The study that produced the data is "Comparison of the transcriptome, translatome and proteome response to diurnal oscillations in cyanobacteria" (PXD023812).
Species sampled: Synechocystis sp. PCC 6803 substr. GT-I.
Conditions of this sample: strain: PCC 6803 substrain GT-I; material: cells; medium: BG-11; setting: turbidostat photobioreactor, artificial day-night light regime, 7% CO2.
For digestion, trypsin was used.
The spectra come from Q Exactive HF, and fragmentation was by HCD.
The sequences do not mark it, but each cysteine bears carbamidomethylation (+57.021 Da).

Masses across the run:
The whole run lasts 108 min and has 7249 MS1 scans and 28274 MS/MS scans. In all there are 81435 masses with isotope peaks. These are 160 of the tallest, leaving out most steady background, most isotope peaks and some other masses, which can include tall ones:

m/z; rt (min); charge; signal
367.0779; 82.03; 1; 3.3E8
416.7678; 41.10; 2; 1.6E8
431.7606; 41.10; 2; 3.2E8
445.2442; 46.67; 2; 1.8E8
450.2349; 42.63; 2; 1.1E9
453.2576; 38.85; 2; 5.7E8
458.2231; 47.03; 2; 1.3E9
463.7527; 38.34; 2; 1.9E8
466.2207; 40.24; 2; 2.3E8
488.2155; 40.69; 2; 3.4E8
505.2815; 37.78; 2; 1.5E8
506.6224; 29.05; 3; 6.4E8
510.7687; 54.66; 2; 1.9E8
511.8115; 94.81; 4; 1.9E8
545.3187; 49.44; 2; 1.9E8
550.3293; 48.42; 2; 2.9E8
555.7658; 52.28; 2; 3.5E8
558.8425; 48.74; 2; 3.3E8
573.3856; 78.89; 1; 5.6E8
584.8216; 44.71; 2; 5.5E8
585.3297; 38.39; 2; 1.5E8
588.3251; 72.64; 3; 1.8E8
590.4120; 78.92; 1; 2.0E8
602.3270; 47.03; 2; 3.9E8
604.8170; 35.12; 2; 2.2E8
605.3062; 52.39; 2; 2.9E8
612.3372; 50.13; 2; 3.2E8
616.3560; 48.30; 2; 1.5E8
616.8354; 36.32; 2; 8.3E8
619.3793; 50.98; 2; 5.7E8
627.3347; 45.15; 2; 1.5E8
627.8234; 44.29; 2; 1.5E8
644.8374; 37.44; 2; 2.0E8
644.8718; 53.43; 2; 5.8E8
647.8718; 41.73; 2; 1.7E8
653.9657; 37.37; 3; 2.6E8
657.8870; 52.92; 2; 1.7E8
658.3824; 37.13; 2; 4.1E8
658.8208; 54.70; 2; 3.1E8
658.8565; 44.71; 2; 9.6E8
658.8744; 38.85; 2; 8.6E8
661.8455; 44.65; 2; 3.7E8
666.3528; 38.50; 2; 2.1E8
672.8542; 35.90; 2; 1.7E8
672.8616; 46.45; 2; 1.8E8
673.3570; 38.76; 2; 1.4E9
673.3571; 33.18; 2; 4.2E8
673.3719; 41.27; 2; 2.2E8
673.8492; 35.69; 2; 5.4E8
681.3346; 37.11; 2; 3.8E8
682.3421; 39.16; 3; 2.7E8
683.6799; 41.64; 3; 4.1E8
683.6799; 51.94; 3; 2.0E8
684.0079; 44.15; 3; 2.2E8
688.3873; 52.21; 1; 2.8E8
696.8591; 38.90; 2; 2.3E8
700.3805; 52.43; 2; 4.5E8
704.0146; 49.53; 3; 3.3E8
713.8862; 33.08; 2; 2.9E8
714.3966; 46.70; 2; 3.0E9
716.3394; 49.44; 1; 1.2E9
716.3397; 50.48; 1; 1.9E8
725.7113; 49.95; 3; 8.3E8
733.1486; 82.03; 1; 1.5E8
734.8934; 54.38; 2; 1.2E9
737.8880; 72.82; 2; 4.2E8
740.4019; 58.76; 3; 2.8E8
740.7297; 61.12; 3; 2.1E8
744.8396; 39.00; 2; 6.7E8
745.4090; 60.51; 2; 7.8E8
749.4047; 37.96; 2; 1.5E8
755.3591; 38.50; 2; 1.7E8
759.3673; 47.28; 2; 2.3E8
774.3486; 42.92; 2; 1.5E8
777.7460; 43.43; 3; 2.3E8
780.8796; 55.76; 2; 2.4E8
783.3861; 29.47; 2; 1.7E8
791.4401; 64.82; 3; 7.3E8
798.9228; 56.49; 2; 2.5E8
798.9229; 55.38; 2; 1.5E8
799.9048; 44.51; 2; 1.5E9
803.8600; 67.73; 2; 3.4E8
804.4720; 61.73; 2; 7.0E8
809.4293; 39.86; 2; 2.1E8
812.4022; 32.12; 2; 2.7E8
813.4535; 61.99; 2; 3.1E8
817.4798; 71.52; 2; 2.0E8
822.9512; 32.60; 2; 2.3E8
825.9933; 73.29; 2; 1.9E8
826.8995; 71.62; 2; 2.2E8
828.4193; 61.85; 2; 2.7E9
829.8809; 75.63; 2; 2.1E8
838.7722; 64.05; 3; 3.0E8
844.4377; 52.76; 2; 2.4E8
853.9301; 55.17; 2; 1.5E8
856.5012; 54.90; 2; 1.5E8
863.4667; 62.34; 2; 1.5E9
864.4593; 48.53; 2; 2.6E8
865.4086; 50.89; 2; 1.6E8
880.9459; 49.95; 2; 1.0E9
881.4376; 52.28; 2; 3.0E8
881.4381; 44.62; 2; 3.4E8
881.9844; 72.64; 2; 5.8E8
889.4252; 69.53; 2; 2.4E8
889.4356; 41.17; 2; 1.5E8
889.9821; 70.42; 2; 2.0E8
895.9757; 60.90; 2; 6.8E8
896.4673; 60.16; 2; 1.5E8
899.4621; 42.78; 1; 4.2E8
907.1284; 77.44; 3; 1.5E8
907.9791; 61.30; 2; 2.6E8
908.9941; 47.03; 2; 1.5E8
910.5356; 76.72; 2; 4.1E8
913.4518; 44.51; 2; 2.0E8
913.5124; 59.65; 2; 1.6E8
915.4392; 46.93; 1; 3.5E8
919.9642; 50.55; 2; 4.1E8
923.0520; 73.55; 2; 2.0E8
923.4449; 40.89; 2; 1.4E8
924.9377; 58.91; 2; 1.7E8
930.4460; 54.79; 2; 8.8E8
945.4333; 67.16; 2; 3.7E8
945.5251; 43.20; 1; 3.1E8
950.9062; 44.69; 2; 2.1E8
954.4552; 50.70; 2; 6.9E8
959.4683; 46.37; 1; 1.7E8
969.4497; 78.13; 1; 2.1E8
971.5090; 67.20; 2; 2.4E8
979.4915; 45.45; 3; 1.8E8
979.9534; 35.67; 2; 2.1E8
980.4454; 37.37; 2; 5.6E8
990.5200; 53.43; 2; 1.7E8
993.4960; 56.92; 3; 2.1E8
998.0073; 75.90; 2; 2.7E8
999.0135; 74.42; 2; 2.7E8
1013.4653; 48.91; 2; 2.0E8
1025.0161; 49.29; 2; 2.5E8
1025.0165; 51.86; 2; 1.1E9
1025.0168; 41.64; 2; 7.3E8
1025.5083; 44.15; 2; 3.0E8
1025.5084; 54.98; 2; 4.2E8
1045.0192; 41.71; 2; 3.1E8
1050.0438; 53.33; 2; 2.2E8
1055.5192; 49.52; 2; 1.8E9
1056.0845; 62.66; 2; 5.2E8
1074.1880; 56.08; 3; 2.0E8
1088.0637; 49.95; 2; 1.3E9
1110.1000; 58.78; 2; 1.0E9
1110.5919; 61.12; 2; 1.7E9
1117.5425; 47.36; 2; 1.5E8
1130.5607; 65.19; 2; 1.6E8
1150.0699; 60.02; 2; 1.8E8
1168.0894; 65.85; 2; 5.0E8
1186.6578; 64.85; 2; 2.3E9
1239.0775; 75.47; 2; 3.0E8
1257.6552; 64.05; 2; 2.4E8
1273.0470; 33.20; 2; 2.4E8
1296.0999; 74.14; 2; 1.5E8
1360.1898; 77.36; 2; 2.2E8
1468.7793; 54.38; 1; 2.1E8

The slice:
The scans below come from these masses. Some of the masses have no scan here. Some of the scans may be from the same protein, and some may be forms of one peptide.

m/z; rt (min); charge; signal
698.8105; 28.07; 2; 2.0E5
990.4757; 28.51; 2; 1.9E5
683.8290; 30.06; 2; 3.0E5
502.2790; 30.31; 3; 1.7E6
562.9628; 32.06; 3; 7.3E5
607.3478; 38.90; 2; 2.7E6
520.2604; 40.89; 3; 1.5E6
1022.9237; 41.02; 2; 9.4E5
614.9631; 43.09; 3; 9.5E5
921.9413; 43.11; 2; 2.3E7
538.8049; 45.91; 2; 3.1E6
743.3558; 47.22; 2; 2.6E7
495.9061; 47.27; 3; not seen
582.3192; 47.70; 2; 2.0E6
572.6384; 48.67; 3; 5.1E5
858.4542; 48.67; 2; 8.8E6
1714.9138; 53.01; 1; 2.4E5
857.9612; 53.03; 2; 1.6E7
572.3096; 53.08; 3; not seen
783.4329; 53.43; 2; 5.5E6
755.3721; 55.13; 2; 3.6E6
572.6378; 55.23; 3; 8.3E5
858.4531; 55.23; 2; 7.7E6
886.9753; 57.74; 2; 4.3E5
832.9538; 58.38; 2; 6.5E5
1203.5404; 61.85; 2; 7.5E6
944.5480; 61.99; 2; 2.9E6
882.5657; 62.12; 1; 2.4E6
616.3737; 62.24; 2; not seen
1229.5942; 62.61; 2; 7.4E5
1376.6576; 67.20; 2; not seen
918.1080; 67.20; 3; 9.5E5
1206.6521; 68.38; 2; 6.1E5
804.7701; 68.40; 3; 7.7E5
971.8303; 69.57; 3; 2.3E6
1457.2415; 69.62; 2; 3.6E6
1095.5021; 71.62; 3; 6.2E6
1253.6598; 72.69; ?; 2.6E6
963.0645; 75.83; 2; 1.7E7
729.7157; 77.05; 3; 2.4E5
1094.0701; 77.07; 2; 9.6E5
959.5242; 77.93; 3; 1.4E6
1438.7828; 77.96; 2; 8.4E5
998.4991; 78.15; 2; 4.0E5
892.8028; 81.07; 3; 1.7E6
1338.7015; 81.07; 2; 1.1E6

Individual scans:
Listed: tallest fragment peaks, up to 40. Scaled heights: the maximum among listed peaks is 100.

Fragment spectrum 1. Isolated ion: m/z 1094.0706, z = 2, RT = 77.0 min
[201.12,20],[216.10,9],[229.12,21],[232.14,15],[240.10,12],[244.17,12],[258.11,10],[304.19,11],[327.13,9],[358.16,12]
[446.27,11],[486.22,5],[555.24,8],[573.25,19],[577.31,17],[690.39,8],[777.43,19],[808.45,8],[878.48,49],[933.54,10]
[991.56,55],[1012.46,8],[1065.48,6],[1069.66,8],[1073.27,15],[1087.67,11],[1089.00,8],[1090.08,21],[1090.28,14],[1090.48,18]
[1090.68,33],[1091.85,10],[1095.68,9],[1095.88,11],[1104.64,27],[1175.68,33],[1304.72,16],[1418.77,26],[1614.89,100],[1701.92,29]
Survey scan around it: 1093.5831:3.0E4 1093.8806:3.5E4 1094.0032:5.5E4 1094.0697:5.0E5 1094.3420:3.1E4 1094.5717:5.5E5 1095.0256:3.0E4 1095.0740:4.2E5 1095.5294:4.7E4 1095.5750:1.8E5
Fragment assignments: 232.14 y2 | 446.27 y4 | 577.31 y5 | 690.39 y6 | 777.43 y7 | 878.48 y8 | 991.56 y9 | 1104.64 y10 | 1175.68 y11 | 1304.72 y12 | 1418.77 y13 | 1614.89 y15 | 1701.92 y16 | 229.12 b2 | 358.16 b3 | 486.22 b4 | 573.25 b5 | 1012.46 b9 | 555.24 b5-H2O | 1065.48 b10-H2O | 201.12 a2 | 216.10 int(QS) | 240.10 int(EQ-H2O) | 258.11 int(EQ)
Proposed peptide: DLEQSPVNEAIITSIMTLGR, probability 99%
From: Slr1103 protein (slr1103, P72747)

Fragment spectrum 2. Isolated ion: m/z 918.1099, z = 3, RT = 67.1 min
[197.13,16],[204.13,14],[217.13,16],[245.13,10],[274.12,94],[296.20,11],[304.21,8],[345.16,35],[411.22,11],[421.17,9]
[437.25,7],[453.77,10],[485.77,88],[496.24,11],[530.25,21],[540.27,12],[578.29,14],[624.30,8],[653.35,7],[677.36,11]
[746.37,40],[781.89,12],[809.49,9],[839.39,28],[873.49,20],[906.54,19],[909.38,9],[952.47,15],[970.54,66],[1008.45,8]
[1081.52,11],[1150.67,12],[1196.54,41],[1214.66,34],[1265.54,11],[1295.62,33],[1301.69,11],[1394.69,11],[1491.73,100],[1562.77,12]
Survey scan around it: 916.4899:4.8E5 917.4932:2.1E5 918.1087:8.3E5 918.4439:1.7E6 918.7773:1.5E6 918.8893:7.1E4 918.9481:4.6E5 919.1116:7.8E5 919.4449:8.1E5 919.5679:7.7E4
Fragment assignments: 204.13 y2 | 578.29 y6 | 677.36 y7 | 873.49 y9 | 437.25 y9^2 | 970.54 y10 | 485.77 y10^2 | 1214.66 y12 | 1301.69 y13 | 421.17 b4 | 909.38 b9 | 1008.45 b10 | 1265.54 b12 | 809.49 y9-CH4SO | 906.54 y10-CH4SO | 453.77 y10-CH4SO^2 | 1150.67 y12-CH4SO | 296.20 int(PVV)
Proposed peptide: SAFDLCSGAVQEWSPFPPVVGGLM[+15.9949]GK, probability 90%
From: Ferredoxin component (slr1205, P73355)

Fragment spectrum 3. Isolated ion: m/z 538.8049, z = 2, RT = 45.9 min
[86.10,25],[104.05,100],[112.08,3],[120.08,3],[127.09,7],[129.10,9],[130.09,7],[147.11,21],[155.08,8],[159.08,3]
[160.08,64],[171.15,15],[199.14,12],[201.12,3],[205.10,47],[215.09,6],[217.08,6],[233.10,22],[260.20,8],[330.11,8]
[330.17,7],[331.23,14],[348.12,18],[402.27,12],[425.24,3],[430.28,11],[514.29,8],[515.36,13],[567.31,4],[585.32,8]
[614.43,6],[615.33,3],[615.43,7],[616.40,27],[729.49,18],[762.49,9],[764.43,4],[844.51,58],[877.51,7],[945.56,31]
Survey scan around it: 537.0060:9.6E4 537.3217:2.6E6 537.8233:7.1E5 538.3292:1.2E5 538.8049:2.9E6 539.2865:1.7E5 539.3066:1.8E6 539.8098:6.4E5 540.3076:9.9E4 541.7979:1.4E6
Fragment assignments: 147.11 y1 | 260.20 y2 | 331.23 y3 | 402.27 y4 | 515.36 y5 | 616.40 y6 | 729.49 y7 | 844.51 y8 | 945.56 y9 | 233.10 b2 | 348.12 b3 | 129.10 y1-H2O | 130.09 y1-NH3 | 215.09 b2-H2O | 330.11 b3-H2O | 205.10 a2 | 217.08 int(TD) | 330.17 int(TDL) | 86.10 imm. L/I | 104.05 imm. M
Proposed peptide: MTDLTLAALK, probability 99%
From: Orotate phosphoribosyltransferase (pyrE, Q55574)

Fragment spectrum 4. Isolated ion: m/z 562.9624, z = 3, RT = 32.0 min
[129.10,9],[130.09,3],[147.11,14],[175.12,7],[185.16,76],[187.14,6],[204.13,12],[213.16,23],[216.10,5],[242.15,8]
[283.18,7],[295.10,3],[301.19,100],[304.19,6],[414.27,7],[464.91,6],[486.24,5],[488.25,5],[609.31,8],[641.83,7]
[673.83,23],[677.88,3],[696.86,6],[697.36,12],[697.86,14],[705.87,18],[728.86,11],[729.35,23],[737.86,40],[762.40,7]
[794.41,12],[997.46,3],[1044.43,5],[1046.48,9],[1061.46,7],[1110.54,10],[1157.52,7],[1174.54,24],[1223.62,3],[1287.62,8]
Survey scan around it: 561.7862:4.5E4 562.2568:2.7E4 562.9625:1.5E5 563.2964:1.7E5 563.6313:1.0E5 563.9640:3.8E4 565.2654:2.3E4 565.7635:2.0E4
Fragment assignments: 147.11 y1 | 204.13 y2 | 301.19 y3 | 414.27 y4 | 488.25 y8^2 | 609.31 y10^2 | 673.83 y11^2 | 737.86 y12^2 | 794.41 y13^2 | 213.16 b2 | 129.10 y1-H2O | 130.09 y1-NH3 | 283.18 y3-H2O | 641.83 y11-CH4SO^2 | 705.87 y12-CH4SO^2 | 728.86 y12-H2O^2 | 729.35 y12-NH3^2 | 762.40 y13-CH4SO^2 | 185.16 a2 | 242.15 int(LQ)
Proposed peptide: VLQEELERM[+15.9949]EIPGK, probability 99%
From: Nucleoid-associated protein slr1847 (slr1847, P73057)

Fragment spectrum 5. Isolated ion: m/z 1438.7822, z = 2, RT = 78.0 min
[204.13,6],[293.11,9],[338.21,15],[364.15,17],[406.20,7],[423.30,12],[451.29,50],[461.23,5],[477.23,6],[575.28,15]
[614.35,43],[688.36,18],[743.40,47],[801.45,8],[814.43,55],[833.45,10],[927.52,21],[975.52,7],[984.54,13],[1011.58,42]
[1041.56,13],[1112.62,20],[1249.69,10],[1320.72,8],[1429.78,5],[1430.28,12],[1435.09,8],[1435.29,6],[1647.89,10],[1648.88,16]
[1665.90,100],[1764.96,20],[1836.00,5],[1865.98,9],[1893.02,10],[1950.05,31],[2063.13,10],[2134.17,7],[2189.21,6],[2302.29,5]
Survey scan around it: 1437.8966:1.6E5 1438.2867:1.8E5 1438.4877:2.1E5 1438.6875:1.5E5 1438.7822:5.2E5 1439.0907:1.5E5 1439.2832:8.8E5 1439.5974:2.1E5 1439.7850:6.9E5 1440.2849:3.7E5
Fragment assignments: 204.13 y2 | 461.23 y4 | 575.28 y5 | 688.36 y6 | 801.45 y7 | 1011.58 y9 | 1112.62 y10 | 1249.69 y11 | 1320.72 y12 | 1665.90 y15 | 833.45 y15^2 | 1836.00 y17 | 1893.02 y18 | 1950.05 y19 | 975.52 y19^2 | 2063.13 y20 | 2134.17 y21 | 338.21 b3 | 451.29 b4 | 614.35 b5 | 743.40 b6 | 814.43 b7 | 927.52 b8 | 984.54 b9 | 1041.56 b10 | 1865.98 b18 | 2189.21 b21 | 2302.29 b22 | 1647.89 y15-H2O | 1648.88 y15-NH3 | 423.30 a4 | 1429.78 prec-H2O^2 | 1430.28 prec-NH3^2 | 293.11 int(YE) | 364.15 int(YEA) | 406.20 int(LYE) | 477.23 int(LYEA)
Proposed peptide: [-17.0265]-QILLYEALGGAVPTFAHTPLILNQEGK, probability 99%
From: Glutamate--tRNA ligase (gltX, Q55778)

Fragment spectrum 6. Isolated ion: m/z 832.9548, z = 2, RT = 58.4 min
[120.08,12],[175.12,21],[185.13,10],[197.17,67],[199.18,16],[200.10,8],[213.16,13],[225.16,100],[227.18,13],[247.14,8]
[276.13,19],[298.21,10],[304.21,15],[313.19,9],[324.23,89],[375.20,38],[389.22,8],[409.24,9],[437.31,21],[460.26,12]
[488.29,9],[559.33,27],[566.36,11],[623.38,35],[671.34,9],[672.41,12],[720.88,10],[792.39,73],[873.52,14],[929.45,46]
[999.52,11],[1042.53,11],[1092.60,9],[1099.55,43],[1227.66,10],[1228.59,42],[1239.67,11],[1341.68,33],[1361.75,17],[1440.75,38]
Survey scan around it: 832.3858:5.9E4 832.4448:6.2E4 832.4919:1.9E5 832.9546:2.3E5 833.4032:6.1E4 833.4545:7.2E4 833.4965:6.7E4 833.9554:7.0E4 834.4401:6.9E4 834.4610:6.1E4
Fragment assignments: 175.12 y1 | 792.39 y6 | 929.45 y7 | 1042.53 y8 | 1099.55 y9 | 1228.59 y10 | 1341.68 y11 | 671.34 y11^2 | 1440.75 y12 | 720.88 y12^2 | 225.16 b2 | 324.23 b3 | 437.31 b4 | 566.36 b5 | 623.38 b6 | 873.52 b8 | 1361.75 b12 | 197.17 a2 | 213.16 int(VI)
Proposed peptide: [+26.0157]-VVVIEGLHPLYDER, probability 80%
From: Phosphoribulokinase (prk, P37101), if the peptide is right

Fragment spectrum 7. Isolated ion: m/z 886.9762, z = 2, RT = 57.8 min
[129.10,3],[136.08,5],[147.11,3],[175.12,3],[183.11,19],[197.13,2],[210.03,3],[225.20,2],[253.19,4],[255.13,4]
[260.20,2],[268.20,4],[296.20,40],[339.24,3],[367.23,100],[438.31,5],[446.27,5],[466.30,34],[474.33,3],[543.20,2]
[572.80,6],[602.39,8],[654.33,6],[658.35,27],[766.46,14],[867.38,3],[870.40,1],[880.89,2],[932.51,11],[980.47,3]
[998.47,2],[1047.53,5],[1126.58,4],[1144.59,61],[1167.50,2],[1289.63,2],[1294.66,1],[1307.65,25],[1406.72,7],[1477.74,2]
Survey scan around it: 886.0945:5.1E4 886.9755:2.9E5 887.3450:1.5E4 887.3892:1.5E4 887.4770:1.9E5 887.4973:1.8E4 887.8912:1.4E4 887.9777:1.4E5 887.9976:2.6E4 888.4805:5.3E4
Fragment assignments: 147.11 y1 | 260.20 y2 | 474.33 y4 | 602.39 y6 | 932.51 y10 | 1047.53 y11 | 1144.59 y12 | 572.80 y12^2 | 1307.65 y13 | 654.33 y13^2 | 1406.72 y14 | 1477.74 y15 | 183.11 b2 | 296.20 b3 | 367.23 b4 | 466.30 b5 | 129.10 y1-H2O | 1126.58 y12-H2O | 1289.63 y13-H2O | 268.20 a3 | 339.24 a4 | 438.31 a5 | 543.20 int(PDGGTD) | 136.08 imm. Y
Proposed peptide: [+26.0157]-VGIAVYPDGGTDGATLLK, probability 85%
From: Slr1103 protein (slr1103, P72747)

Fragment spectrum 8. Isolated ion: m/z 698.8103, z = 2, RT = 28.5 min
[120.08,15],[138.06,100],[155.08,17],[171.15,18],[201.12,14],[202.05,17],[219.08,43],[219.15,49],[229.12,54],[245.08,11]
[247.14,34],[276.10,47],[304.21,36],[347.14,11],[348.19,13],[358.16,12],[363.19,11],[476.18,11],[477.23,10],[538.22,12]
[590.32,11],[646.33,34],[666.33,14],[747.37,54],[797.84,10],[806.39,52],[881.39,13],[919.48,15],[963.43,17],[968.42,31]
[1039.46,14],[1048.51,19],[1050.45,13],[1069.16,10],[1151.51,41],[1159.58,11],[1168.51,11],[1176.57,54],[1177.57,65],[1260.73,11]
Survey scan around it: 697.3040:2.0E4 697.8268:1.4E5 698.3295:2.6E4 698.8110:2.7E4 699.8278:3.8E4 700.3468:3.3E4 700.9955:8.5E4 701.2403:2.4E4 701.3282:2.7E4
Fragment assignments: 538.22 y4 | 881.39 y7 | 968.42 y8 | 1039.46 y9 | 1168.51 y10 | 229.12 b2 | 358.16 b3 | 201.12 a2
Proposed peptide: IDEASTELDEM[+15.9949]K, probability 90%
From: Slr6012 protein (slr6012, Q6YRT3)
Apparently also in the isolation window: AM[+15.9949]GAEISELNSEK (2+, m/z 697.83): 219.08 b2 | 276.10 b3 | 347.14 b4 | 363.19 y3 | 476.18 b5 | 477.23 y4 | 590.32 y5 | 806.39 y7 | 919.48 y8 | 1048.51 y9 | 1176.57 y11

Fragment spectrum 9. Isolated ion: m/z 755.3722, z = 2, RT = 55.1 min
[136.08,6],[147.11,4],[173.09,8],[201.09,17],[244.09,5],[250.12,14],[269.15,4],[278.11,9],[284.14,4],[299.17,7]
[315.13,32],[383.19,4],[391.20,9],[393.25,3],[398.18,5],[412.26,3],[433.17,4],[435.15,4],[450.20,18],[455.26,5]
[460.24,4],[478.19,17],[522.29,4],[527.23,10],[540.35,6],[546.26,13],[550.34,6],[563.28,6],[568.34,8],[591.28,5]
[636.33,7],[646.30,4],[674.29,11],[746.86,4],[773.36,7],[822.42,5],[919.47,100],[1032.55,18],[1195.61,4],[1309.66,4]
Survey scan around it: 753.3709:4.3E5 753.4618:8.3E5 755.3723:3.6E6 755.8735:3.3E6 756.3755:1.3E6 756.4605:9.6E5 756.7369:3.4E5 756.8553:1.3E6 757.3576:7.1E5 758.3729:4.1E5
Fragment assignments: 147.11 y1 | 393.25 y3 | 522.29 y4 | 636.33 y5 | 822.42 y6 | 919.47 y7 | 460.24 y7^2 | 1032.55 y8 | 1195.61 y9 | 1309.66 y10 | 201.09 b2 | 315.13 b3 | 478.19 b4 | 591.28 b5 | 173.09 a2 | 450.20 a4 | 563.28 a5 | 746.86 prec-NH3^2 | 244.09 int(EN) | 250.12 int(NY-CO) | 278.11 int(NY) | 284.14 int(PW) | 391.20 int(NYL) | 398.18 int(PWN) | 527.23 int(PWNE) | 674.29 int(PWNEF) | 773.36 int(PWNEFV) | 136.08 imm. Y
Proposed peptide: AENYLPWNEFVK, probability 99%
From: Slr6012 protein (slr6012, Q6YRT3)

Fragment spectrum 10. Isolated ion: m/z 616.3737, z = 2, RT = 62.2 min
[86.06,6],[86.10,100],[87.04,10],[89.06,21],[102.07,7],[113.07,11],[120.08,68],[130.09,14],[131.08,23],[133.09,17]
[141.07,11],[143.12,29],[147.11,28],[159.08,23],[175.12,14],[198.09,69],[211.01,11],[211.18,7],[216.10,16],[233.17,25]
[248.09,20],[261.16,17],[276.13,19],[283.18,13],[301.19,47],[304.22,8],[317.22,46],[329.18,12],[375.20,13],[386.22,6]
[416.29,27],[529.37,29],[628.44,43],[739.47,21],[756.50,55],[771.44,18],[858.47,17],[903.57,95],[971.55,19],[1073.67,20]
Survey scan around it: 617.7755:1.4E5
Fragment assignments: 147.11 y1 | 317.22 y3 | 416.29 y4 | 529.37 y5 | 628.44 y6 | 756.50 y7 | 903.57 y8 | 1073.67 y10 | 159.08 b2 | 216.10 b3 | 329.18 b4 | 130.09 y1-NH3 | 739.47 y7-NH3 | 141.07 b2-H2O | 198.09 b3-H2O | 131.08 a2 | 301.19 a4 | 233.17 int(LF-CO) | 261.16 int(LF) | 276.13 int(FQ) | 375.20 int(FQV) | 86.10 imm. L/I | 120.08 imm. F
Proposed peptide: GTGLFQVLVGLK, probability 99%
From: Phosphoribulokinase (prk, P37101)

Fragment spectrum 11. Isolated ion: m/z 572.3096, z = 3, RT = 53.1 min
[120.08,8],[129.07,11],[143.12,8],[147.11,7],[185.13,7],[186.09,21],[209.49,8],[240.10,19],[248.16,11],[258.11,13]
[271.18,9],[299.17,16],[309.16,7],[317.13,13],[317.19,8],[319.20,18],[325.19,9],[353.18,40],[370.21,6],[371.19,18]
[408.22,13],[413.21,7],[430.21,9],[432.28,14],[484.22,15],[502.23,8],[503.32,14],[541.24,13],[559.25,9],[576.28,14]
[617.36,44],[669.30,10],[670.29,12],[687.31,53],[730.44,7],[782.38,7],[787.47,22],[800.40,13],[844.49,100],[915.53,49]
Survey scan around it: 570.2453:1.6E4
Fragment assignments: 147.11 y1 | 248.16 y2 | 319.20 y3 | 432.28 y4 | 503.32 y5 | 617.36 y6 | 730.44 y7 | 787.47 y8 | 844.49 y9 | 915.53 y10 | 258.11 b2 | 371.19 b3 | 502.23 b4 | 559.25 b5 | 687.31 b6 | 800.40 b7 | 240.10 b2-H2O | 353.18 b3-H2O | 484.22 b4-H2O | 541.24 b5-H2O | 669.30 b6-H2O | 670.29 b6-NH3 | 782.38 b7-H2O | 129.07 int(AG) | 185.13 int(IA) | 186.09 int(GQ) | 299.17 int(GQI) | 317.13 int(MGQ) | 370.21 int(GQIA) | 430.21 int(QLMG)
Proposed peptide: EQLMGQIAGGINALATK, probability 99%
From: Large ribosomal subunit protein uL10 (rplJ, P23350)

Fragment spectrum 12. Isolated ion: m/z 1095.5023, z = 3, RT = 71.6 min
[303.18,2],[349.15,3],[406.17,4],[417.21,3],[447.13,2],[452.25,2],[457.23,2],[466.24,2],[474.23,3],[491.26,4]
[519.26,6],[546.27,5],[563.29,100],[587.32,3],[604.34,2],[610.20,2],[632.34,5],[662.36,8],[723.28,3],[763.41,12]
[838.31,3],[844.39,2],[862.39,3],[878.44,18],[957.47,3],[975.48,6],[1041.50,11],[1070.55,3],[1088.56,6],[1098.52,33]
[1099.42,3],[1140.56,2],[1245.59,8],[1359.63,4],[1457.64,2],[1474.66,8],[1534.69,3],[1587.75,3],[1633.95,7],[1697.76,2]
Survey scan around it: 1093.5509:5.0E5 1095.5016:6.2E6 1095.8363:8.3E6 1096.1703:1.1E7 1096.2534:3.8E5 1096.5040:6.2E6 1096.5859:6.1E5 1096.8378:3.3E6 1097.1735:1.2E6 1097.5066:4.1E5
Fragment assignments: none made
Proposed peptide: unidentified

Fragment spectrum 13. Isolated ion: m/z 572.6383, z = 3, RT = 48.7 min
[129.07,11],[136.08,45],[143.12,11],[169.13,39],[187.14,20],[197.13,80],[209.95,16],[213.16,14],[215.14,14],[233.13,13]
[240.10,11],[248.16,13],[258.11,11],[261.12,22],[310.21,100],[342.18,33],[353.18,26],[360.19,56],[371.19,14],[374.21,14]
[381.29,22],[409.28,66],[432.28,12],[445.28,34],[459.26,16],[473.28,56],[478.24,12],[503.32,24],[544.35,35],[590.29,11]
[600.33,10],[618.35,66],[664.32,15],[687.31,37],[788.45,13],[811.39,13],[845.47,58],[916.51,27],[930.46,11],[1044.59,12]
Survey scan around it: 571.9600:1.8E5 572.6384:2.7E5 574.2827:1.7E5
Relative to scan 11, the neutral mass is about 0.99 Da heavier. Recurring here: scan 11's b2, b3, b6, y2, y4 and y5. Shifted by that mass: that scan's y6 to 618.35, y8 to 788.45, y9 to 845.47, y10 to 916.51.
Fragment assignments: 248.16 y2 | 432.28 y4 | 503.32 y5 | 618.35 y6 | 788.45 y8 | 845.47 y9 | 916.51 y10 | 258.11 b2 | 371.19 b3 | 687.31 b6 | 240.10 b2-H2O | 353.18 b3-H2O
Proposed peptide: EQLMGQIAGGIN[+0.9840]ALATK, probability 99%
From: Large ribosomal subunit protein uL10 (rplJ, P23350)

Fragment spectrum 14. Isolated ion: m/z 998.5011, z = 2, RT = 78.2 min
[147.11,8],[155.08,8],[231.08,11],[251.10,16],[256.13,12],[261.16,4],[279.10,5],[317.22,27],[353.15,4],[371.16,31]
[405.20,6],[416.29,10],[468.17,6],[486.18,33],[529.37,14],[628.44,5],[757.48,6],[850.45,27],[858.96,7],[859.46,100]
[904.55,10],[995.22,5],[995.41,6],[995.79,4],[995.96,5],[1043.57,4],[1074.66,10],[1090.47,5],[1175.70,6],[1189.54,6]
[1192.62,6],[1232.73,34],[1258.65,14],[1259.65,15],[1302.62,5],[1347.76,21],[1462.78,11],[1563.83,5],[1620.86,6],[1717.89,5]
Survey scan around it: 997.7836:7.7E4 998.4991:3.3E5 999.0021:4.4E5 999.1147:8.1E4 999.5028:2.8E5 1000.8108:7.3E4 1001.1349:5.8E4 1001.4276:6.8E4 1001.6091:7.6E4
Relative to scan 10, this peptide measures about 764.25 Da heavier. The peaks in common include that scan's y1, y3, y4, y5 and y6.
Fragment assignments: 147.11 y1 | 317.22 y3 | 416.29 y4 | 529.37 y5 | 628.44 y6 | 757.48 y7 | 904.55 y8 | 1074.66 y10 | 1175.70 y11 | 1232.73 y12 | 1347.76 y13 | 1462.78 y14 | 1563.83 y15 | 1620.86 y16 | 1717.89 y17 | 859.46 y17^2 | 279.10 b2 | 850.45 y17-H2O^2 | 251.10 a2 | 155.08 int(PG) | 256.13 int(PGT) | 261.16 int(LF) | 371.16 int(PGTD) | 486.18 int(PGTDN[+0.9840])
Proposed peptide: DYPGTDN[+0.9840]GTGLFQ[+0.9840]VLVGLK, probability 99%
From: Phosphoribulokinase (prk, P37101)

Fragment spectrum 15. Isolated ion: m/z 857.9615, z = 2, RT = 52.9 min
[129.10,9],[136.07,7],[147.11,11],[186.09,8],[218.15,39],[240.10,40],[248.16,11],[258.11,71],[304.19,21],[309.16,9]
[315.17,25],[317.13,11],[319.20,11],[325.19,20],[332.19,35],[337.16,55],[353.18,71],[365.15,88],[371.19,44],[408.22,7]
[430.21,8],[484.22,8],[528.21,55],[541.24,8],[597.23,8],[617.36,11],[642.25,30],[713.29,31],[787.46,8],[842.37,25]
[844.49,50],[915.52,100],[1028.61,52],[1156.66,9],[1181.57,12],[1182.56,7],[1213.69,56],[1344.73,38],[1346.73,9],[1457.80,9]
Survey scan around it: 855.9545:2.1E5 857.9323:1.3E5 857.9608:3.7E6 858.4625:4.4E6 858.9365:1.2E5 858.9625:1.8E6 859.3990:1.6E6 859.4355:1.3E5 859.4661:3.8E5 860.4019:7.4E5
Same neutral mass as scan 11, at another charge and at about the same time. The peaks in common include scan 11's b3, y1, y2, y3, y6, y8, y9 and y10.
Fragment assignments: 147.11 y1 | 248.16 y2 | 319.20 y3 | 617.36 y6 | 787.46 y8 | 844.49 y9 | 915.52 y10 | 1028.61 y11 | 1156.66 y12 | 1213.69 y13 | 1344.73 y14 | 1457.80 y15 | 258.11 b2 | 371.19 b3 | 129.10 y1-H2O | 240.10 b2-H2O | 353.18 b3-H2O | 484.22 b4-H2O | 541.24 b5-H2O | 186.09 int(GQ) | 317.13 int(MGQ) | 430.21 int(QLMG)
Proposed peptide: EQLMGQIAGGINALATK, probability 99%
From: Large ribosomal subunit protein uL10 (rplJ, P23350)

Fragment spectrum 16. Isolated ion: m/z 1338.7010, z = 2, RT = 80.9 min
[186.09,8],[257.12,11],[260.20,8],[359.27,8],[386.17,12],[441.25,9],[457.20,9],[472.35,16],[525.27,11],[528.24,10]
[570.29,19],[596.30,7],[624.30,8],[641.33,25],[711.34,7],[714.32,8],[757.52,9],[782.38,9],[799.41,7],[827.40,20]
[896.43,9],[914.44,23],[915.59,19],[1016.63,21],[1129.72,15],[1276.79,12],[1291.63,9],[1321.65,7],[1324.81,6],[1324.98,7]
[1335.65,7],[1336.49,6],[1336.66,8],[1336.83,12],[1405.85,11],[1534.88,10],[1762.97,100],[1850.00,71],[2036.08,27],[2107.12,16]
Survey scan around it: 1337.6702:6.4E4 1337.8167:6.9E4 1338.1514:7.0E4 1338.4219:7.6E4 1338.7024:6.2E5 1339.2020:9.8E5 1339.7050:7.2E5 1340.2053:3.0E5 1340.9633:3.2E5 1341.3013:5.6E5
Fragment assignments: 260.20 y2 | 359.27 y3 | 472.35 y4 | 757.52 y7 | 915.59 y9 | 1016.63 y10 | 1129.72 y11 | 1276.79 y12 | 1534.88 y14 | 1762.97 y16 | 1850.00 y17 | 2036.08 y18 | 2107.12 y19 | 441.25 b5 | 570.29 b6 | 641.33 b7 | 827.40 b8 | 914.44 b9 | 624.30 b7-NH3 | 896.43 b9-H2O | 799.41 a8 | 186.09 int(GQ) | 257.12 int(AGQ) | 386.17 int(AGQE)
Proposed peptide: ALAGQEAWSPMEEFLTGTTAILVLK, probability 99%
From: Large ribosomal subunit protein uL10 (rplJ, P23350)

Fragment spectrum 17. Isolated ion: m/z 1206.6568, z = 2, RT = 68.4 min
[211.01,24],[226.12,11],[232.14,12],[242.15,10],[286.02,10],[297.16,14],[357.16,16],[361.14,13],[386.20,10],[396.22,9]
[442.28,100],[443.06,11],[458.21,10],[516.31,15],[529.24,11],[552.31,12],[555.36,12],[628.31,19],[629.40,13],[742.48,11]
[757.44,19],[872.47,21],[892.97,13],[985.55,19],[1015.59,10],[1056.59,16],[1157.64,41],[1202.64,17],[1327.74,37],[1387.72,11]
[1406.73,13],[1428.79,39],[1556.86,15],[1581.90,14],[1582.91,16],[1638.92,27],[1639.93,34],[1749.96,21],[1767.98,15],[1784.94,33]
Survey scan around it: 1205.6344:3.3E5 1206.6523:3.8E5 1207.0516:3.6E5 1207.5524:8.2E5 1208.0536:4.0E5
Fragment assignments: 516.31 y4 | 629.40 y5 | 742.48 y6 | 1015.59 y8 | 1581.90 y13 | 1638.92 y14 | 242.15 b3 | 386.20 y3-NH3 | 1749.96 y15-NH3 | 529.24 b6-H2O | 628.31 b7-H2O | 1582.91 y13 iso1 | 1639.93 y14 iso1
Proposed peptide: AGLM[+15.9949]GTVQGPDLLQSWLLLQQK, probability 90%
From: Glutamate--tRNA ligase (gltX, Q55778)

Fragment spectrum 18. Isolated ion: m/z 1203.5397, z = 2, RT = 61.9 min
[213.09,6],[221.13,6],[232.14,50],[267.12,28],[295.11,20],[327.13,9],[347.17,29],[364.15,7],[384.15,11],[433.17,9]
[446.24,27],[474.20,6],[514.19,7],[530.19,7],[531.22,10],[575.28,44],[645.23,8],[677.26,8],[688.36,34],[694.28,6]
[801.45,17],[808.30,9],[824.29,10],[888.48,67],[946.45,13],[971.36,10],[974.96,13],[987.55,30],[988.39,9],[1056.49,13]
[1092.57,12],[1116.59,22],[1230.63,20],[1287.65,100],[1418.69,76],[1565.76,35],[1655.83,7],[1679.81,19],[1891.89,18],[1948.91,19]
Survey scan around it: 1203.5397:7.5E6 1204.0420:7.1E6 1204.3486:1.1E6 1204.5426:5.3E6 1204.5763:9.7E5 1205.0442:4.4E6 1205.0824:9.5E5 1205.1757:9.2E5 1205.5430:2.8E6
Fragment assignments: 232.14 y2 | 347.17 y3 | 446.24 y4 | 575.28 y5 | 688.36 y6 | 801.45 y7 | 888.48 y8 | 987.55 y9 | 1116.59 y10 | 1230.63 y11 | 1287.65 y12 | 1418.69 y13 | 1565.76 y14 | 1679.81 y15 | 1891.89 y17 | 946.45 y17^2 | 1948.91 y18 | 974.96 y18^2 | 1056.49 y19^2 | 295.11 b2 | 988.39 b8 | 824.29 b7-NH3 | 971.36 b8-NH3 | 267.12 a2 | 213.09 int(PD) | 327.13 int(PDN) | 384.15 int(GPDN) | 433.17 int(YGPD) | 474.20 int(PDNF)
Proposed peptide: MYYGPDNFMGNEVSLLEVDGR, probability 99%
From: Phosphoribulokinase (prk, P37101)

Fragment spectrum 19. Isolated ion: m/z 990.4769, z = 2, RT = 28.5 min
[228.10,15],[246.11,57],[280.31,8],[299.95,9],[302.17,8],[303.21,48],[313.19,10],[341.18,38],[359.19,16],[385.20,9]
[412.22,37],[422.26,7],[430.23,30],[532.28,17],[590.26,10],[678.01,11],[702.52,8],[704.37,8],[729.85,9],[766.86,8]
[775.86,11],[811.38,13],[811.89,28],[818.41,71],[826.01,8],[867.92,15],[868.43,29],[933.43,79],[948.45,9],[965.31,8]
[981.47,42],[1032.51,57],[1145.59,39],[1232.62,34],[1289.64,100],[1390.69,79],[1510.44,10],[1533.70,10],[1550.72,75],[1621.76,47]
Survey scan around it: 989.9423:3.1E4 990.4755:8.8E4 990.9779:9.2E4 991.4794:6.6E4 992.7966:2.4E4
Fragment assignments: none made
Proposed peptide: unknown

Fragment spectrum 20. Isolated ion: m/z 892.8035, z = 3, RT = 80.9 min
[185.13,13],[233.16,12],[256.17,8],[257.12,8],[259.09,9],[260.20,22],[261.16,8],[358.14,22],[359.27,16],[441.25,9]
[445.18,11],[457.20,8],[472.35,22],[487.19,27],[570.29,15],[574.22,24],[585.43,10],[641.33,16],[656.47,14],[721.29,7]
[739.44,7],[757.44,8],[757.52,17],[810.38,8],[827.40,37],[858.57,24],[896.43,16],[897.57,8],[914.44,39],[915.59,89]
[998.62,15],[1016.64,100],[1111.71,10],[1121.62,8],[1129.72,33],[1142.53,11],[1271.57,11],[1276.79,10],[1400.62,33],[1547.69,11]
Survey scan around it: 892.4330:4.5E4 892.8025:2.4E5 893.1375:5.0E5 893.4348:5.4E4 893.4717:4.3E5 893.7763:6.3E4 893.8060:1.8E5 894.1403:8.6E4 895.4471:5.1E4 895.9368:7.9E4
Same neutral mass as scan 16, at another charge and at about the same time. Shared peaks include scan 16's y2, y3, y4, y7, y9, y10, y11 and y12.
Fragment assignments: 260.20 y2 | 359.27 y3 | 472.35 y4 | 585.43 y5 | 656.47 y6 | 757.52 y7 | 858.57 y8 | 915.59 y9 | 1016.64 y10 | 1129.72 y11 | 1276.79 y12 | 185.13 b2 | 256.17 b3 | 441.25 b5 | 570.29 b6 | 641.33 b7 | 827.40 b8 | 914.44 b9 | 1142.53 b11 | 1271.57 b12 | 1400.62 b13 | 1547.69 b14 | 897.57 y9-H2O | 998.62 y10-H2O | 1111.71 y11-H2O | 810.38 b8-NH3 | 896.43 b9-H2O | 233.16 int(FL-CO) | 257.12 int(AGQ) | 259.09 int(EE) | 261.16 int(FL) | 358.14 int(PME) | 445.18 int(SPME) | 487.19 int(PMEE)
Proposed peptide: ALAGQEAWSPMEEFLTGTTAILVLK, probability 99%
From: Large ribosomal subunit protein uL10 (rplJ, P23350)

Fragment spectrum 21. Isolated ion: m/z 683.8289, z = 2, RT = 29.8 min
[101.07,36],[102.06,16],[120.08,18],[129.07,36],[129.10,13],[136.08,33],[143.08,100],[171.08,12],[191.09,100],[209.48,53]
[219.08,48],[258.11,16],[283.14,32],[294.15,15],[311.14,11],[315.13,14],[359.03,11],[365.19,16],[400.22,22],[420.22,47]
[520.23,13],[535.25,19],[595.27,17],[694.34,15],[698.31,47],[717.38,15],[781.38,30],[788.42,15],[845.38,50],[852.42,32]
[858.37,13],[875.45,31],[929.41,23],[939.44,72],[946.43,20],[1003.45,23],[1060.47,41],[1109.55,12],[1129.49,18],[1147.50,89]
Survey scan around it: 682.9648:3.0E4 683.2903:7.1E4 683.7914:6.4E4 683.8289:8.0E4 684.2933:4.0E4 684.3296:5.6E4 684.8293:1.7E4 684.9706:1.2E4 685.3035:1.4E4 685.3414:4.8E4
Fragment assignments: 294.15 y2 | 365.19 y3 | 595.27 y5 | 694.34 y6 | 781.38 y7 | 852.42 y8 | 939.44 y9 | 1109.55 y11 | 129.07 b2 | 258.11 b3 | 315.13 b4 | 129.10 y1-H2O | 717.38 y7-CH4SO | 788.42 y8-CH4SO | 875.45 y9-CH4SO | 101.07 a2 | 102.06 imm. E
Proposed peptide: GAEGLSASVTEAM[+15.9949]K, probability 99%
From: Nucleoid-associated protein slr1847 (slr1847, P73057)
Apparently also in the isolation window: SMSGGTFYDSGTR (2+, m/z 683.29): 219.08 b2 | 420.22 y4 | 535.25 y5 | 698.31 y6 | 845.38 y7 | 946.43 y8 | 1003.45 y9 | 1060.47 y10 | 1147.50 y11

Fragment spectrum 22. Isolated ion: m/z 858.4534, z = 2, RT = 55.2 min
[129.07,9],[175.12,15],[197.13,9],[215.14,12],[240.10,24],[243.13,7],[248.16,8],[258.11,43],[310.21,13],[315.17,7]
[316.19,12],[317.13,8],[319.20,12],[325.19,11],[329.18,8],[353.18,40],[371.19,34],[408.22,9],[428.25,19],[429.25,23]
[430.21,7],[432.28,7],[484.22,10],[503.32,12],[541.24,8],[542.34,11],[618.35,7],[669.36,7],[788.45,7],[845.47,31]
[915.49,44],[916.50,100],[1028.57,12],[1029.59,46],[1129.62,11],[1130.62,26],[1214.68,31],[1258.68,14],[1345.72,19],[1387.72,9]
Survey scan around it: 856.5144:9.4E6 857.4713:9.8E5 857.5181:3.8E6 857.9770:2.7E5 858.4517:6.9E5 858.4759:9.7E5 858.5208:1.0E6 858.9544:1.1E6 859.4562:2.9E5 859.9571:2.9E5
The same neutral mass as scan 13, at another charge, but 6 min later. Shared peaks include that scan's b2, b3, y2, y4, y5, y6, y8 and y9.
Fragment assignments: 248.16 y2 | 319.20 y3 | 432.28 y4 | 503.32 y5 | 618.35 y6 | 788.45 y8 | 845.47 y9 | 1029.59 y11 | 1214.68 y13 | 1345.72 y14 | 258.11 b2 | 371.19 b3 | 240.10 b2-H2O | 353.18 b3-H2O | 484.22 b4-H2O | 541.24 b5-H2O | 129.07 int(AG) | 317.13 int(MGQ) | 430.21 int(QLMG)
Proposed peptide: EQLMGQIAGGIN[+0.9840]ALATK, probability 99%
From: Large ribosomal subunit protein uL10 (rplJ, P23350)

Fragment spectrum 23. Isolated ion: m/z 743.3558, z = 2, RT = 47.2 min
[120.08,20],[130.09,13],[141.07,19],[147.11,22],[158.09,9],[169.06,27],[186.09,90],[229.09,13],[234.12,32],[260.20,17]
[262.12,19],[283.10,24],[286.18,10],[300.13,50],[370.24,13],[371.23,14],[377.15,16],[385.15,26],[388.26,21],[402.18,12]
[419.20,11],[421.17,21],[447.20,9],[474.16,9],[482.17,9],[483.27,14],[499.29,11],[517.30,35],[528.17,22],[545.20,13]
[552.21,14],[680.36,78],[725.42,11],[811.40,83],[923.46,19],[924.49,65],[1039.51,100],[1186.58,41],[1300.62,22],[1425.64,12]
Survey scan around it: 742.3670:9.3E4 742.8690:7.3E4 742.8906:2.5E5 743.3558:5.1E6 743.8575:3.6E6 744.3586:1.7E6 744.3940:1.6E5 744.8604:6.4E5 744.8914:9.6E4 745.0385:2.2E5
Fragment assignments: 147.11 y1 | 260.20 y2 | 388.26 y3 | 517.30 y4 | 680.36 y5 | 811.40 y6 | 924.49 y7 | 1039.51 y8 | 1186.58 y9 | 1300.62 y10 | 186.09 b2 | 300.13 b3 | 447.20 b4 | 130.09 y1-NH3 | 370.24 y3-H2O | 371.23 y3-NH3 | 499.29 y4-H2O | 169.06 b2-NH3 | 283.10 b3-NH3 | 545.20 b5-NH3 | 158.09 a2 | 419.20 a4 | 229.09 int(NN) | 234.12 int(NF-CO) | 262.12 int(NF) | 377.15 int(NFD) | 421.17 int(YEQ) | 552.21 int(MYEQ) | 120.08 imm. F
Proposed peptide: ANNFDLMYEQIK, probability 99%
From: Phosphoribulokinase (prk, P37101)

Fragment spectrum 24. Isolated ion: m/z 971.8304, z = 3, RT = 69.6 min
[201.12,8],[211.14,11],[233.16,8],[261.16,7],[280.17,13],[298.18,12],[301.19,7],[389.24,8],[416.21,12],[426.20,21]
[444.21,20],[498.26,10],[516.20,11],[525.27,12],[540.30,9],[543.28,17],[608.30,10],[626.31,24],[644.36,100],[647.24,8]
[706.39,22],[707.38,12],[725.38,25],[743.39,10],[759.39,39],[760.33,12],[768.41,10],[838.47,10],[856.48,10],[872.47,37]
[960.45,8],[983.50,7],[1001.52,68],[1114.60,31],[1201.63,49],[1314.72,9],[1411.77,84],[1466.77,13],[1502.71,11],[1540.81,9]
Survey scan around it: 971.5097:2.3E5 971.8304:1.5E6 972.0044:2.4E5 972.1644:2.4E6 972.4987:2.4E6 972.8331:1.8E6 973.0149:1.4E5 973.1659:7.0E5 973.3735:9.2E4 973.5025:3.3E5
Fragment assignments: 389.24 y3 | 644.36 y6 | 759.39 y7 | 872.47 y8 | 1001.52 y9 | 1114.60 y10 | 1201.63 y11 | 1314.72 y12 | 1411.77 y13 | 706.39 y13^2 | 1540.81 y14 | 444.21 b5 | 543.28 b6 | 743.39 b8 | 856.48 b9 | 1502.71 b15 | 983.50 y9-H2O | 426.20 b5-H2O | 525.27 b6-H2O | 626.31 b7-H2O | 725.38 b8-H2O | 838.47 b9-H2O | 416.21 a5 | 201.12 int(VT) | 211.14 int(PL) | 280.17 int(PLS-H2O) | 298.18 int(PLS) | 498.26 int(PSALE) | 540.30 int(PLSIE)
Proposed peptide: SADGLVTVLMSGNQEPLSIEIDPSALEK, probability 99%
From: Nucleoid-associated protein slr1847 (slr1847, P73057)

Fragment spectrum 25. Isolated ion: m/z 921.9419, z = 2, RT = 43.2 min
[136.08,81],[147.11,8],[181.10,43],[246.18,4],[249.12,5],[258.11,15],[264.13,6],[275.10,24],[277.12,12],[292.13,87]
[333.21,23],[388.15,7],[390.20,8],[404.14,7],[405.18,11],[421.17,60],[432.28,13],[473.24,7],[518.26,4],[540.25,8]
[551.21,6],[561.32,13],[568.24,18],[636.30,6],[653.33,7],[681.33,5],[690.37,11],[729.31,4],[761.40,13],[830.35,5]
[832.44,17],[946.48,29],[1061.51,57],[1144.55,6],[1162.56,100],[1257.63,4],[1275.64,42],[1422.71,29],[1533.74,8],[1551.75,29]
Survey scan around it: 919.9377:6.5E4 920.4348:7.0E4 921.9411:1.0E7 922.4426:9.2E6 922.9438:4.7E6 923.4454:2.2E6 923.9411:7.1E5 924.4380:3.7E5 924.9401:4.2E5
Fragment assignments: 147.11 y1 | 246.18 y2 | 333.21 y3 | 432.28 y4 | 561.32 y5 | 690.37 y6 | 761.40 y7 | 832.44 y8 | 946.48 y9 | 1061.51 y10 | 1162.56 y11 | 1275.64 y12 | 1422.71 y13 | 1551.75 y14 | 292.13 b2 | 421.17 b3 | 568.24 b4 | 681.33 b5 | 1144.55 y11-H2O | 1257.63 y12-H2O | 1533.74 y14-H2O | 275.10 b2-NH3 | 404.14 b3-NH3 | 551.21 b4-NH3 | 264.13 a2 | 540.25 a4 | 653.33 a5 | 249.12 int(EF-CO) | 258.11 int(QE) | 277.12 int(EF) | 390.20 int(EFL) | 405.18 int(QEF) | 518.26 int(QEFL) | 136.08 imm. Y
Proposed peptide: YQEFLTN[+0.9840]NAAEEVSVK, probability 98%
From: Small ribosomal subunit protein bS6 (rpsF, P73636)

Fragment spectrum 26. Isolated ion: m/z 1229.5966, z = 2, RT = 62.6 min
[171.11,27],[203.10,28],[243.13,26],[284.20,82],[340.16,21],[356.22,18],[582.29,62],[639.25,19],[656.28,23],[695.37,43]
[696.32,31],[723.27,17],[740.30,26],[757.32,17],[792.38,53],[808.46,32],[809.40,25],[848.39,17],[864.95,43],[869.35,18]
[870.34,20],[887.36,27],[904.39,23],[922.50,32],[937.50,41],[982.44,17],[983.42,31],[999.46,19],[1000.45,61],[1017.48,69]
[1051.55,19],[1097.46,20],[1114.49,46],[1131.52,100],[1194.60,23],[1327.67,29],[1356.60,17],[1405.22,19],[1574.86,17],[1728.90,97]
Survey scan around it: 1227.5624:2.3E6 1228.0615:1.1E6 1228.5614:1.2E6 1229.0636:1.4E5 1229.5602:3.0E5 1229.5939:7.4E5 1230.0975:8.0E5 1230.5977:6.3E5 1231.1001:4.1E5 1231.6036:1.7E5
Fragment assignments: 203.10 y2 | 1327.67 y13 | 656.28 b7 | 757.32 b8 | 904.39 b9 | 1017.48 b10 | 1131.52 b11 | 639.25 b7-NH3 | 740.30 b8-NH3 | 887.36 b9-NH3 | 999.46 b10-H2O | 1000.45 b10-NH3 | 1114.49 b11-NH3 | 340.16 int(NPGA) | 356.22 int(LEL) | 582.29 int(PGANLE)
Proposed peptide: NAGGNNQTFINPGANLELIESTSP, probability 90%
From: Sll1837 protein (sll1837, P73107)

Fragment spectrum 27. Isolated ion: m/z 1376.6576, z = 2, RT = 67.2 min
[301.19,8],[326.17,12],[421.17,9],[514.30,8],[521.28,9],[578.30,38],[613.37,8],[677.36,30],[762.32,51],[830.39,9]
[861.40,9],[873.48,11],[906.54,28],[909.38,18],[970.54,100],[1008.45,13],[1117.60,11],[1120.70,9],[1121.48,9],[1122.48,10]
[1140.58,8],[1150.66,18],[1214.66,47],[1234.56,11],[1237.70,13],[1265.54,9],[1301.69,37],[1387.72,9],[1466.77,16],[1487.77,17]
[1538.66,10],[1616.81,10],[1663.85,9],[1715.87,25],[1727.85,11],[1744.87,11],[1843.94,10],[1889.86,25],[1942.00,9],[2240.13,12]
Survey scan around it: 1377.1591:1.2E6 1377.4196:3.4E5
The same neutral mass as scan 2, at another charge and at about the same time. Recurring here: scan 2's b10, b12, y6, y7, y9, y10, y12 and y13.
Fragment assignments: 521.28 y5 | 578.30 y6 | 677.36 y7 | 873.48 y9 | 970.54 y10 | 1117.60 y11 | 1214.66 y12 | 1301.69 y13 | 1487.77 y14 | 1616.81 y15 | 1744.87 y16 | 1843.94 y17 | 421.17 b4 | 909.38 b9 | 1008.45 b10 | 1265.54 b12 | 1538.66 b14 | 514.30 y6-CH4SO | 613.37 y7-CH4SO | 906.54 y10-CH4SO | 1150.66 y12-CH4SO | 1237.70 y13-CH4SO | 1727.85 y16-NH3
Proposed peptide: SAFDLCSGAVQEWSPFPPVVGGLM[+15.9949]GK, probability 99%
From: Ferredoxin component (slr1205, P73355)

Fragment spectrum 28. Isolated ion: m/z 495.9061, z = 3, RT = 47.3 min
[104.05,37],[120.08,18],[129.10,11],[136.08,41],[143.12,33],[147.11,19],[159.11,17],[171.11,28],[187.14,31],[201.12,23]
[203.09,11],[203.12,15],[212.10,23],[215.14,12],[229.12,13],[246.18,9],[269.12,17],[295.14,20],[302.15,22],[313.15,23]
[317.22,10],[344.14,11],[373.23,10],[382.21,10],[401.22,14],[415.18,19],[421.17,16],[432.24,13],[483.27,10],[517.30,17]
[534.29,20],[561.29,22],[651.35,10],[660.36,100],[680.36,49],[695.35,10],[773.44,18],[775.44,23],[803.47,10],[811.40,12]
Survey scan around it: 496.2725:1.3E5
Same neutral mass as scan 23, at another charge and at about the same time. Recurring here: scan 23's y1, y4, y5 and y6.
Fragment assignments: 147.11 y1 | 517.30 y4 | 680.36 y5 | 811.40 y6 | 129.10 y1-H2O | 421.17 int(YEQ) | 104.05 imm. M | 120.08 imm. F | 136.08 imm. Y
Proposed peptide: ANNFDLMYEQIK, probability 90%
From: Phosphoribulokinase (prk, P37101)

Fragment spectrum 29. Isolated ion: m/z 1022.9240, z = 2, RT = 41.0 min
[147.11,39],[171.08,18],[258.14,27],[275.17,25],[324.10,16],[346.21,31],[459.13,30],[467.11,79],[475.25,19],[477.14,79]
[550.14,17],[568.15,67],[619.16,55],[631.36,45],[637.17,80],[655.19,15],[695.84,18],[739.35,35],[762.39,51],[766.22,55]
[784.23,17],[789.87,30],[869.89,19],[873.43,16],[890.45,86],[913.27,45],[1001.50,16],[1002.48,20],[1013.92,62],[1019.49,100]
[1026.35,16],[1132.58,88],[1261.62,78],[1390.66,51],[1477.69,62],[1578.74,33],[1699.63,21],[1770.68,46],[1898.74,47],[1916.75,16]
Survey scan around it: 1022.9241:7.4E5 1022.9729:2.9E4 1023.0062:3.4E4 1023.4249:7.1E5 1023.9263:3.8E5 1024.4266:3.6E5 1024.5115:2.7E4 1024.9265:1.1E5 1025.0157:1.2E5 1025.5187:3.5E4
Fragment assignments: none made
Proposed peptide: unassigned

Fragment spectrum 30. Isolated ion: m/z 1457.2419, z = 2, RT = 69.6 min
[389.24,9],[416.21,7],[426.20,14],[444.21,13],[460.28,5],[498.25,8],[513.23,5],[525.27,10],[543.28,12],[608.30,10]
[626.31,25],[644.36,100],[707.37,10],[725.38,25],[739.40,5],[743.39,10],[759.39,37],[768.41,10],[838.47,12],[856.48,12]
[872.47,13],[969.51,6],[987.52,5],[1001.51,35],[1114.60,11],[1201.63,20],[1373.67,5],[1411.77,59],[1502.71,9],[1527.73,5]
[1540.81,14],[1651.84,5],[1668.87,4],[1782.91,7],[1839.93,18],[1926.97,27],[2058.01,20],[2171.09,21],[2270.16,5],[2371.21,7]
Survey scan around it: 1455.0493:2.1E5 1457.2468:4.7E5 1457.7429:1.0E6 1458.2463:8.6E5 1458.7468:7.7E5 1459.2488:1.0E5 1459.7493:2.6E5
Same neutral mass as scan 24, in a different charge state and at about the same time. Recurring here: that scan's y6, y7, y8, y9, y10, y11, y13 and y14.
Fragment assignments: 389.24 y3 | 460.28 y4 | 644.36 y6 | 759.39 y7 | 872.47 y8 | 1001.51 y9 | 1114.60 y10 | 1201.63 y11 | 1411.77 y13 | 1540.81 y14 | 1668.87 y15 | 1782.91 y16 | 1839.93 y17 | 1926.97 y18 | 2058.01 y19 | 2171.09 y20 | 2371.21 y22 | 444.21 b5 | 543.28 b6 | 743.39 b8 | 856.48 b9 | 987.52 b10 | 1373.67 b14 | 1502.71 b15 | 1651.84 y15-NH3 | 426.20 b5-H2O | 525.27 b6-H2O | 626.31 b7-H2O | 725.38 b8-H2O | 838.47 b9-H2O | 969.51 b10-H2O | 416.21 a5 | 498.25 int(PSALE)
Proposed peptide: SADGLVTVLMSGNQEPLSIEIDPSALEK, probability 99%
From: Nucleoid-associated protein slr1847 (slr1847, P73057)

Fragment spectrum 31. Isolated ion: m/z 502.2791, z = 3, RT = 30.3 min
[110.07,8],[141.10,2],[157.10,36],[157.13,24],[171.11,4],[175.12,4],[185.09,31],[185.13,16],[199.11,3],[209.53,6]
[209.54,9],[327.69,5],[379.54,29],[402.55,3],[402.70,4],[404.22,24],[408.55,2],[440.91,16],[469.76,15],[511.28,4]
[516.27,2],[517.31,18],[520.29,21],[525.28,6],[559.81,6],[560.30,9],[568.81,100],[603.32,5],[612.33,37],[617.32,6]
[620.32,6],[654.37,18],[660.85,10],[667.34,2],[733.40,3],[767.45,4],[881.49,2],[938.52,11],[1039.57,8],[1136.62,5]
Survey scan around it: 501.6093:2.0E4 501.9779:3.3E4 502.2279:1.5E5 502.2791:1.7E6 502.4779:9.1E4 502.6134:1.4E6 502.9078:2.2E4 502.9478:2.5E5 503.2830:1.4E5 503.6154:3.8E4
Fragment assignments: 175.12 y1 | 404.22 y4 | 517.31 y5 | 654.37 y6 | 327.69 y6^2 | 767.45 y7 | 881.49 y8 | 938.52 y9 | 469.76 y9^2 | 1039.57 y10 | 520.29 y10^2 | 1136.62 y11 | 568.81 y11^2 | 612.33 y12^2 | 408.55 y12^3 | 660.85 y13^2 | 440.91 y13^3 | 185.13 b2 | 511.28 y10-H2O^2 | 559.81 y11-H2O^2 | 560.30 y11-NH3^2 | 603.32 y12-H2O^2 | 157.13 a2 | 157.10 int(PS-CO) | 171.11 int(IG) | 185.09 int(PS) | 199.11 int(PT) | 620.32 int(PTGNLH) | 110.07 imm. H
Proposed peptide: IAPSPTGNLHIGTAR, probability 99%
From: Glutamate--tRNA ligase (gltX, Q55778)

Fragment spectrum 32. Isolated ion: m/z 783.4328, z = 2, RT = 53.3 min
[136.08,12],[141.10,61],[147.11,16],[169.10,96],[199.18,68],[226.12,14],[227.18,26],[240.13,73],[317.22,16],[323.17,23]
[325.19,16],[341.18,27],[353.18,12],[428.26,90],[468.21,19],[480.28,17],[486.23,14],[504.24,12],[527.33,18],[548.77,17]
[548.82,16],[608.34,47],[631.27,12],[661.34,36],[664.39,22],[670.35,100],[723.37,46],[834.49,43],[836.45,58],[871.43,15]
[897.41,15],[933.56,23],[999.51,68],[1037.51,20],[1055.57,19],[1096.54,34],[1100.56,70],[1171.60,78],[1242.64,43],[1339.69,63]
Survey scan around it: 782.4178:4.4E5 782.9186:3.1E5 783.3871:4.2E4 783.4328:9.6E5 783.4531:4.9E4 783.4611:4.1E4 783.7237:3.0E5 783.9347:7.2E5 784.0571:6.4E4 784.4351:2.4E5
Fragment assignments: 147.11 y1 | 317.22 y3 | 480.28 y4 | 608.34 y6 | 723.37 y7 | 836.45 y8 | 999.51 y9 | 1100.56 y10 | 1171.60 y11 | 1242.64 y12 | 1339.69 y13 | 670.35 y13^2 | 227.18 b2 | 353.18 y7-H2O^2 | 661.34 y13-H2O^2 | 199.18 a2 | 141.10 int(PA-CO) | 169.10 int(PA) | 240.13 int(PAA) | 341.18 int(PAAT) | 504.24 int(PAATY) | 136.08 imm. Y
Proposed peptide: ILPAATYLDGAYGLK, probability 99%
From: Malate dehydrogenase (mdh, Q55383)

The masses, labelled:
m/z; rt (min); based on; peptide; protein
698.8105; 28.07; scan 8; IDEASTELDEM[+15.9949]K; Slr6012 protein (Q6YRT3)
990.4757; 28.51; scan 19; unassigned; -
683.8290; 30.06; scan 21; GAEGLSASVTEAM[+15.9949]K; slr1847
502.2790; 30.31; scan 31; IAPSPTGNLHIGTAR; gltX
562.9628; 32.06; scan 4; VLQEELERM[+15.9949]EIPGK; slr1847
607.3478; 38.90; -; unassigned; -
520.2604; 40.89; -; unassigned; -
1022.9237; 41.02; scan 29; unassigned; -
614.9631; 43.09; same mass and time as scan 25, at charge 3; YQEFLTN[+0.9840]NAAEEVSVK; rpsF
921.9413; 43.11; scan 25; YQEFLTN[+0.9840]NAAEEVSVK; rpsF
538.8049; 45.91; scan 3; MTDLTLAALK; pyrE
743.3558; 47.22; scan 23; ANNFDLMYEQIK; prk
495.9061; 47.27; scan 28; ANNFDLMYEQIK; prk
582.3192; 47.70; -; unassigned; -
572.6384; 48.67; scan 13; EQLMGQIAGGIN[+0.9840]ALATK; rplJ
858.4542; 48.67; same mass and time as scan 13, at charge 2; EQLMGQIAGGIN[+0.9840]ALATK; rplJ
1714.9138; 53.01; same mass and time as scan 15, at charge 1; EQLMGQIAGGINALATK; rplJ
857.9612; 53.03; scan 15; EQLMGQIAGGINALATK; rplJ
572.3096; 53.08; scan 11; EQLMGQIAGGINALATK; rplJ
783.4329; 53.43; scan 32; ILPAATYLDGAYGLK; mdh
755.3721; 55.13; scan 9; AENYLPWNEFVK; Slr6012 protein (Q6YRT3)
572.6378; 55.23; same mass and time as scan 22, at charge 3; EQLMGQIAGGIN[+0.9840]ALATK; rplJ
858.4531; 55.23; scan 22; EQLMGQIAGGIN[+0.9840]ALATK; rplJ
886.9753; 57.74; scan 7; [+26.0157]-VGIAVYPDGGTDGATLLK; Slr1103 protein (P72747)
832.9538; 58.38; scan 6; [+26.0157]-VVVIEGLHPLYDER (uncertain); prk, if the peptide is right
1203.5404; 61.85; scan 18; MYYGPDNFMGNEVSLLEVDGR; prk
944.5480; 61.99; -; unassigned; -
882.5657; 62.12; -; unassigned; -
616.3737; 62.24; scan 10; GTGLFQVLVGLK; prk
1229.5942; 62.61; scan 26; NAGGNNQTFINPGANLELIESTSP; Sll1837 protein (P73107)
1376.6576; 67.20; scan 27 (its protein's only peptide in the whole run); SAFDLCSGAVQEWSPFPPVVGGLM[+15.9949]GK; Ferredoxin component (P73355) (rests on one peptide)
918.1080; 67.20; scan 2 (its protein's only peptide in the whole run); SAFDLCSGAVQEWSPFPPVVGGLM[+15.9949]GK; Ferredoxin component (P73355) (rests on one peptide)
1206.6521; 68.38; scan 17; AGLM[+15.9949]GTVQGPDLLQSWLLLQQK; gltX
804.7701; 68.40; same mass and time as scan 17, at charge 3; AGLM[+15.9949]GTVQGPDLLQSWLLLQQK; gltX
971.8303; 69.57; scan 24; SADGLVTVLMSGNQEPLSIEIDPSALEK; slr1847
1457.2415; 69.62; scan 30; SADGLVTVLMSGNQEPLSIEIDPSALEK; slr1847
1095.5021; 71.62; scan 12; unassigned; -
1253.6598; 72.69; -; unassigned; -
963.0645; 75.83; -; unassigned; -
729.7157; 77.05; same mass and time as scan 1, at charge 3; DLEQSPVNEAIITSIMTLGR; Slr1103 protein (P72747)
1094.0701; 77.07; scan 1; DLEQSPVNEAIITSIMTLGR; Slr1103 protein (P72747)
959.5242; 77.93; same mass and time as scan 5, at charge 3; [-17.0265]-QILLYEALGGAVPTFAHTPLILNQEGK; gltX
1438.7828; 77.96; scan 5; [-17.0265]-QILLYEALGGAVPTFAHTPLILNQEGK; gltX
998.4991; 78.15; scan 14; DYPGTDN[+0.9840]GTGLFQ[+0.9840]VLVGLK; prk
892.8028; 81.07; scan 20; ALAGQEAWSPMEEFLTGTTAILVLK; rplJ
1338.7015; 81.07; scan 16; ALAGQEAWSPMEEFLTGTTAILVLK; rplJ

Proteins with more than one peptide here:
- Scans 1 and 7: 2 peptides of Slr1103 protein (slr1103, P72747). These scans cover residues 397-414 and 630-649 of its 706 residues.
- Scans 4, 21, 24 and 30: 3 peptides of Nucleoid-associated protein slr1847 (slr1847, P73057). These scans cover residues 33-88 of its 114 residues.
- Scans 5, 17 and 31: 3 peptides of Glutamate--tRNA ligase (gltX, Q55778). These scans cover residues 7-21, 223-249 and 448-469 of its 483 residues.
- Scans 8 and 9: 2 peptides of Slr6012 protein (slr6012, Q6YRT3). These scans cover residues 595-606 and 685-696 of its 730 residues.
- Scans 10, 14, 18, 23 and 28: 4 peptides of Phosphoribulokinase (prk, P37101). These scans cover residues 65-76, 242-262 and 296-314 of its 332 residues. Scan 6 may belong here too.
- Scans 11, 13, 15, 16, 20 and 22: 2 peptides of Large ribosomal subunit protein uL10 (rplJ, P23350). These scans cover residues 63-87 and 134-150 of its 173 residues.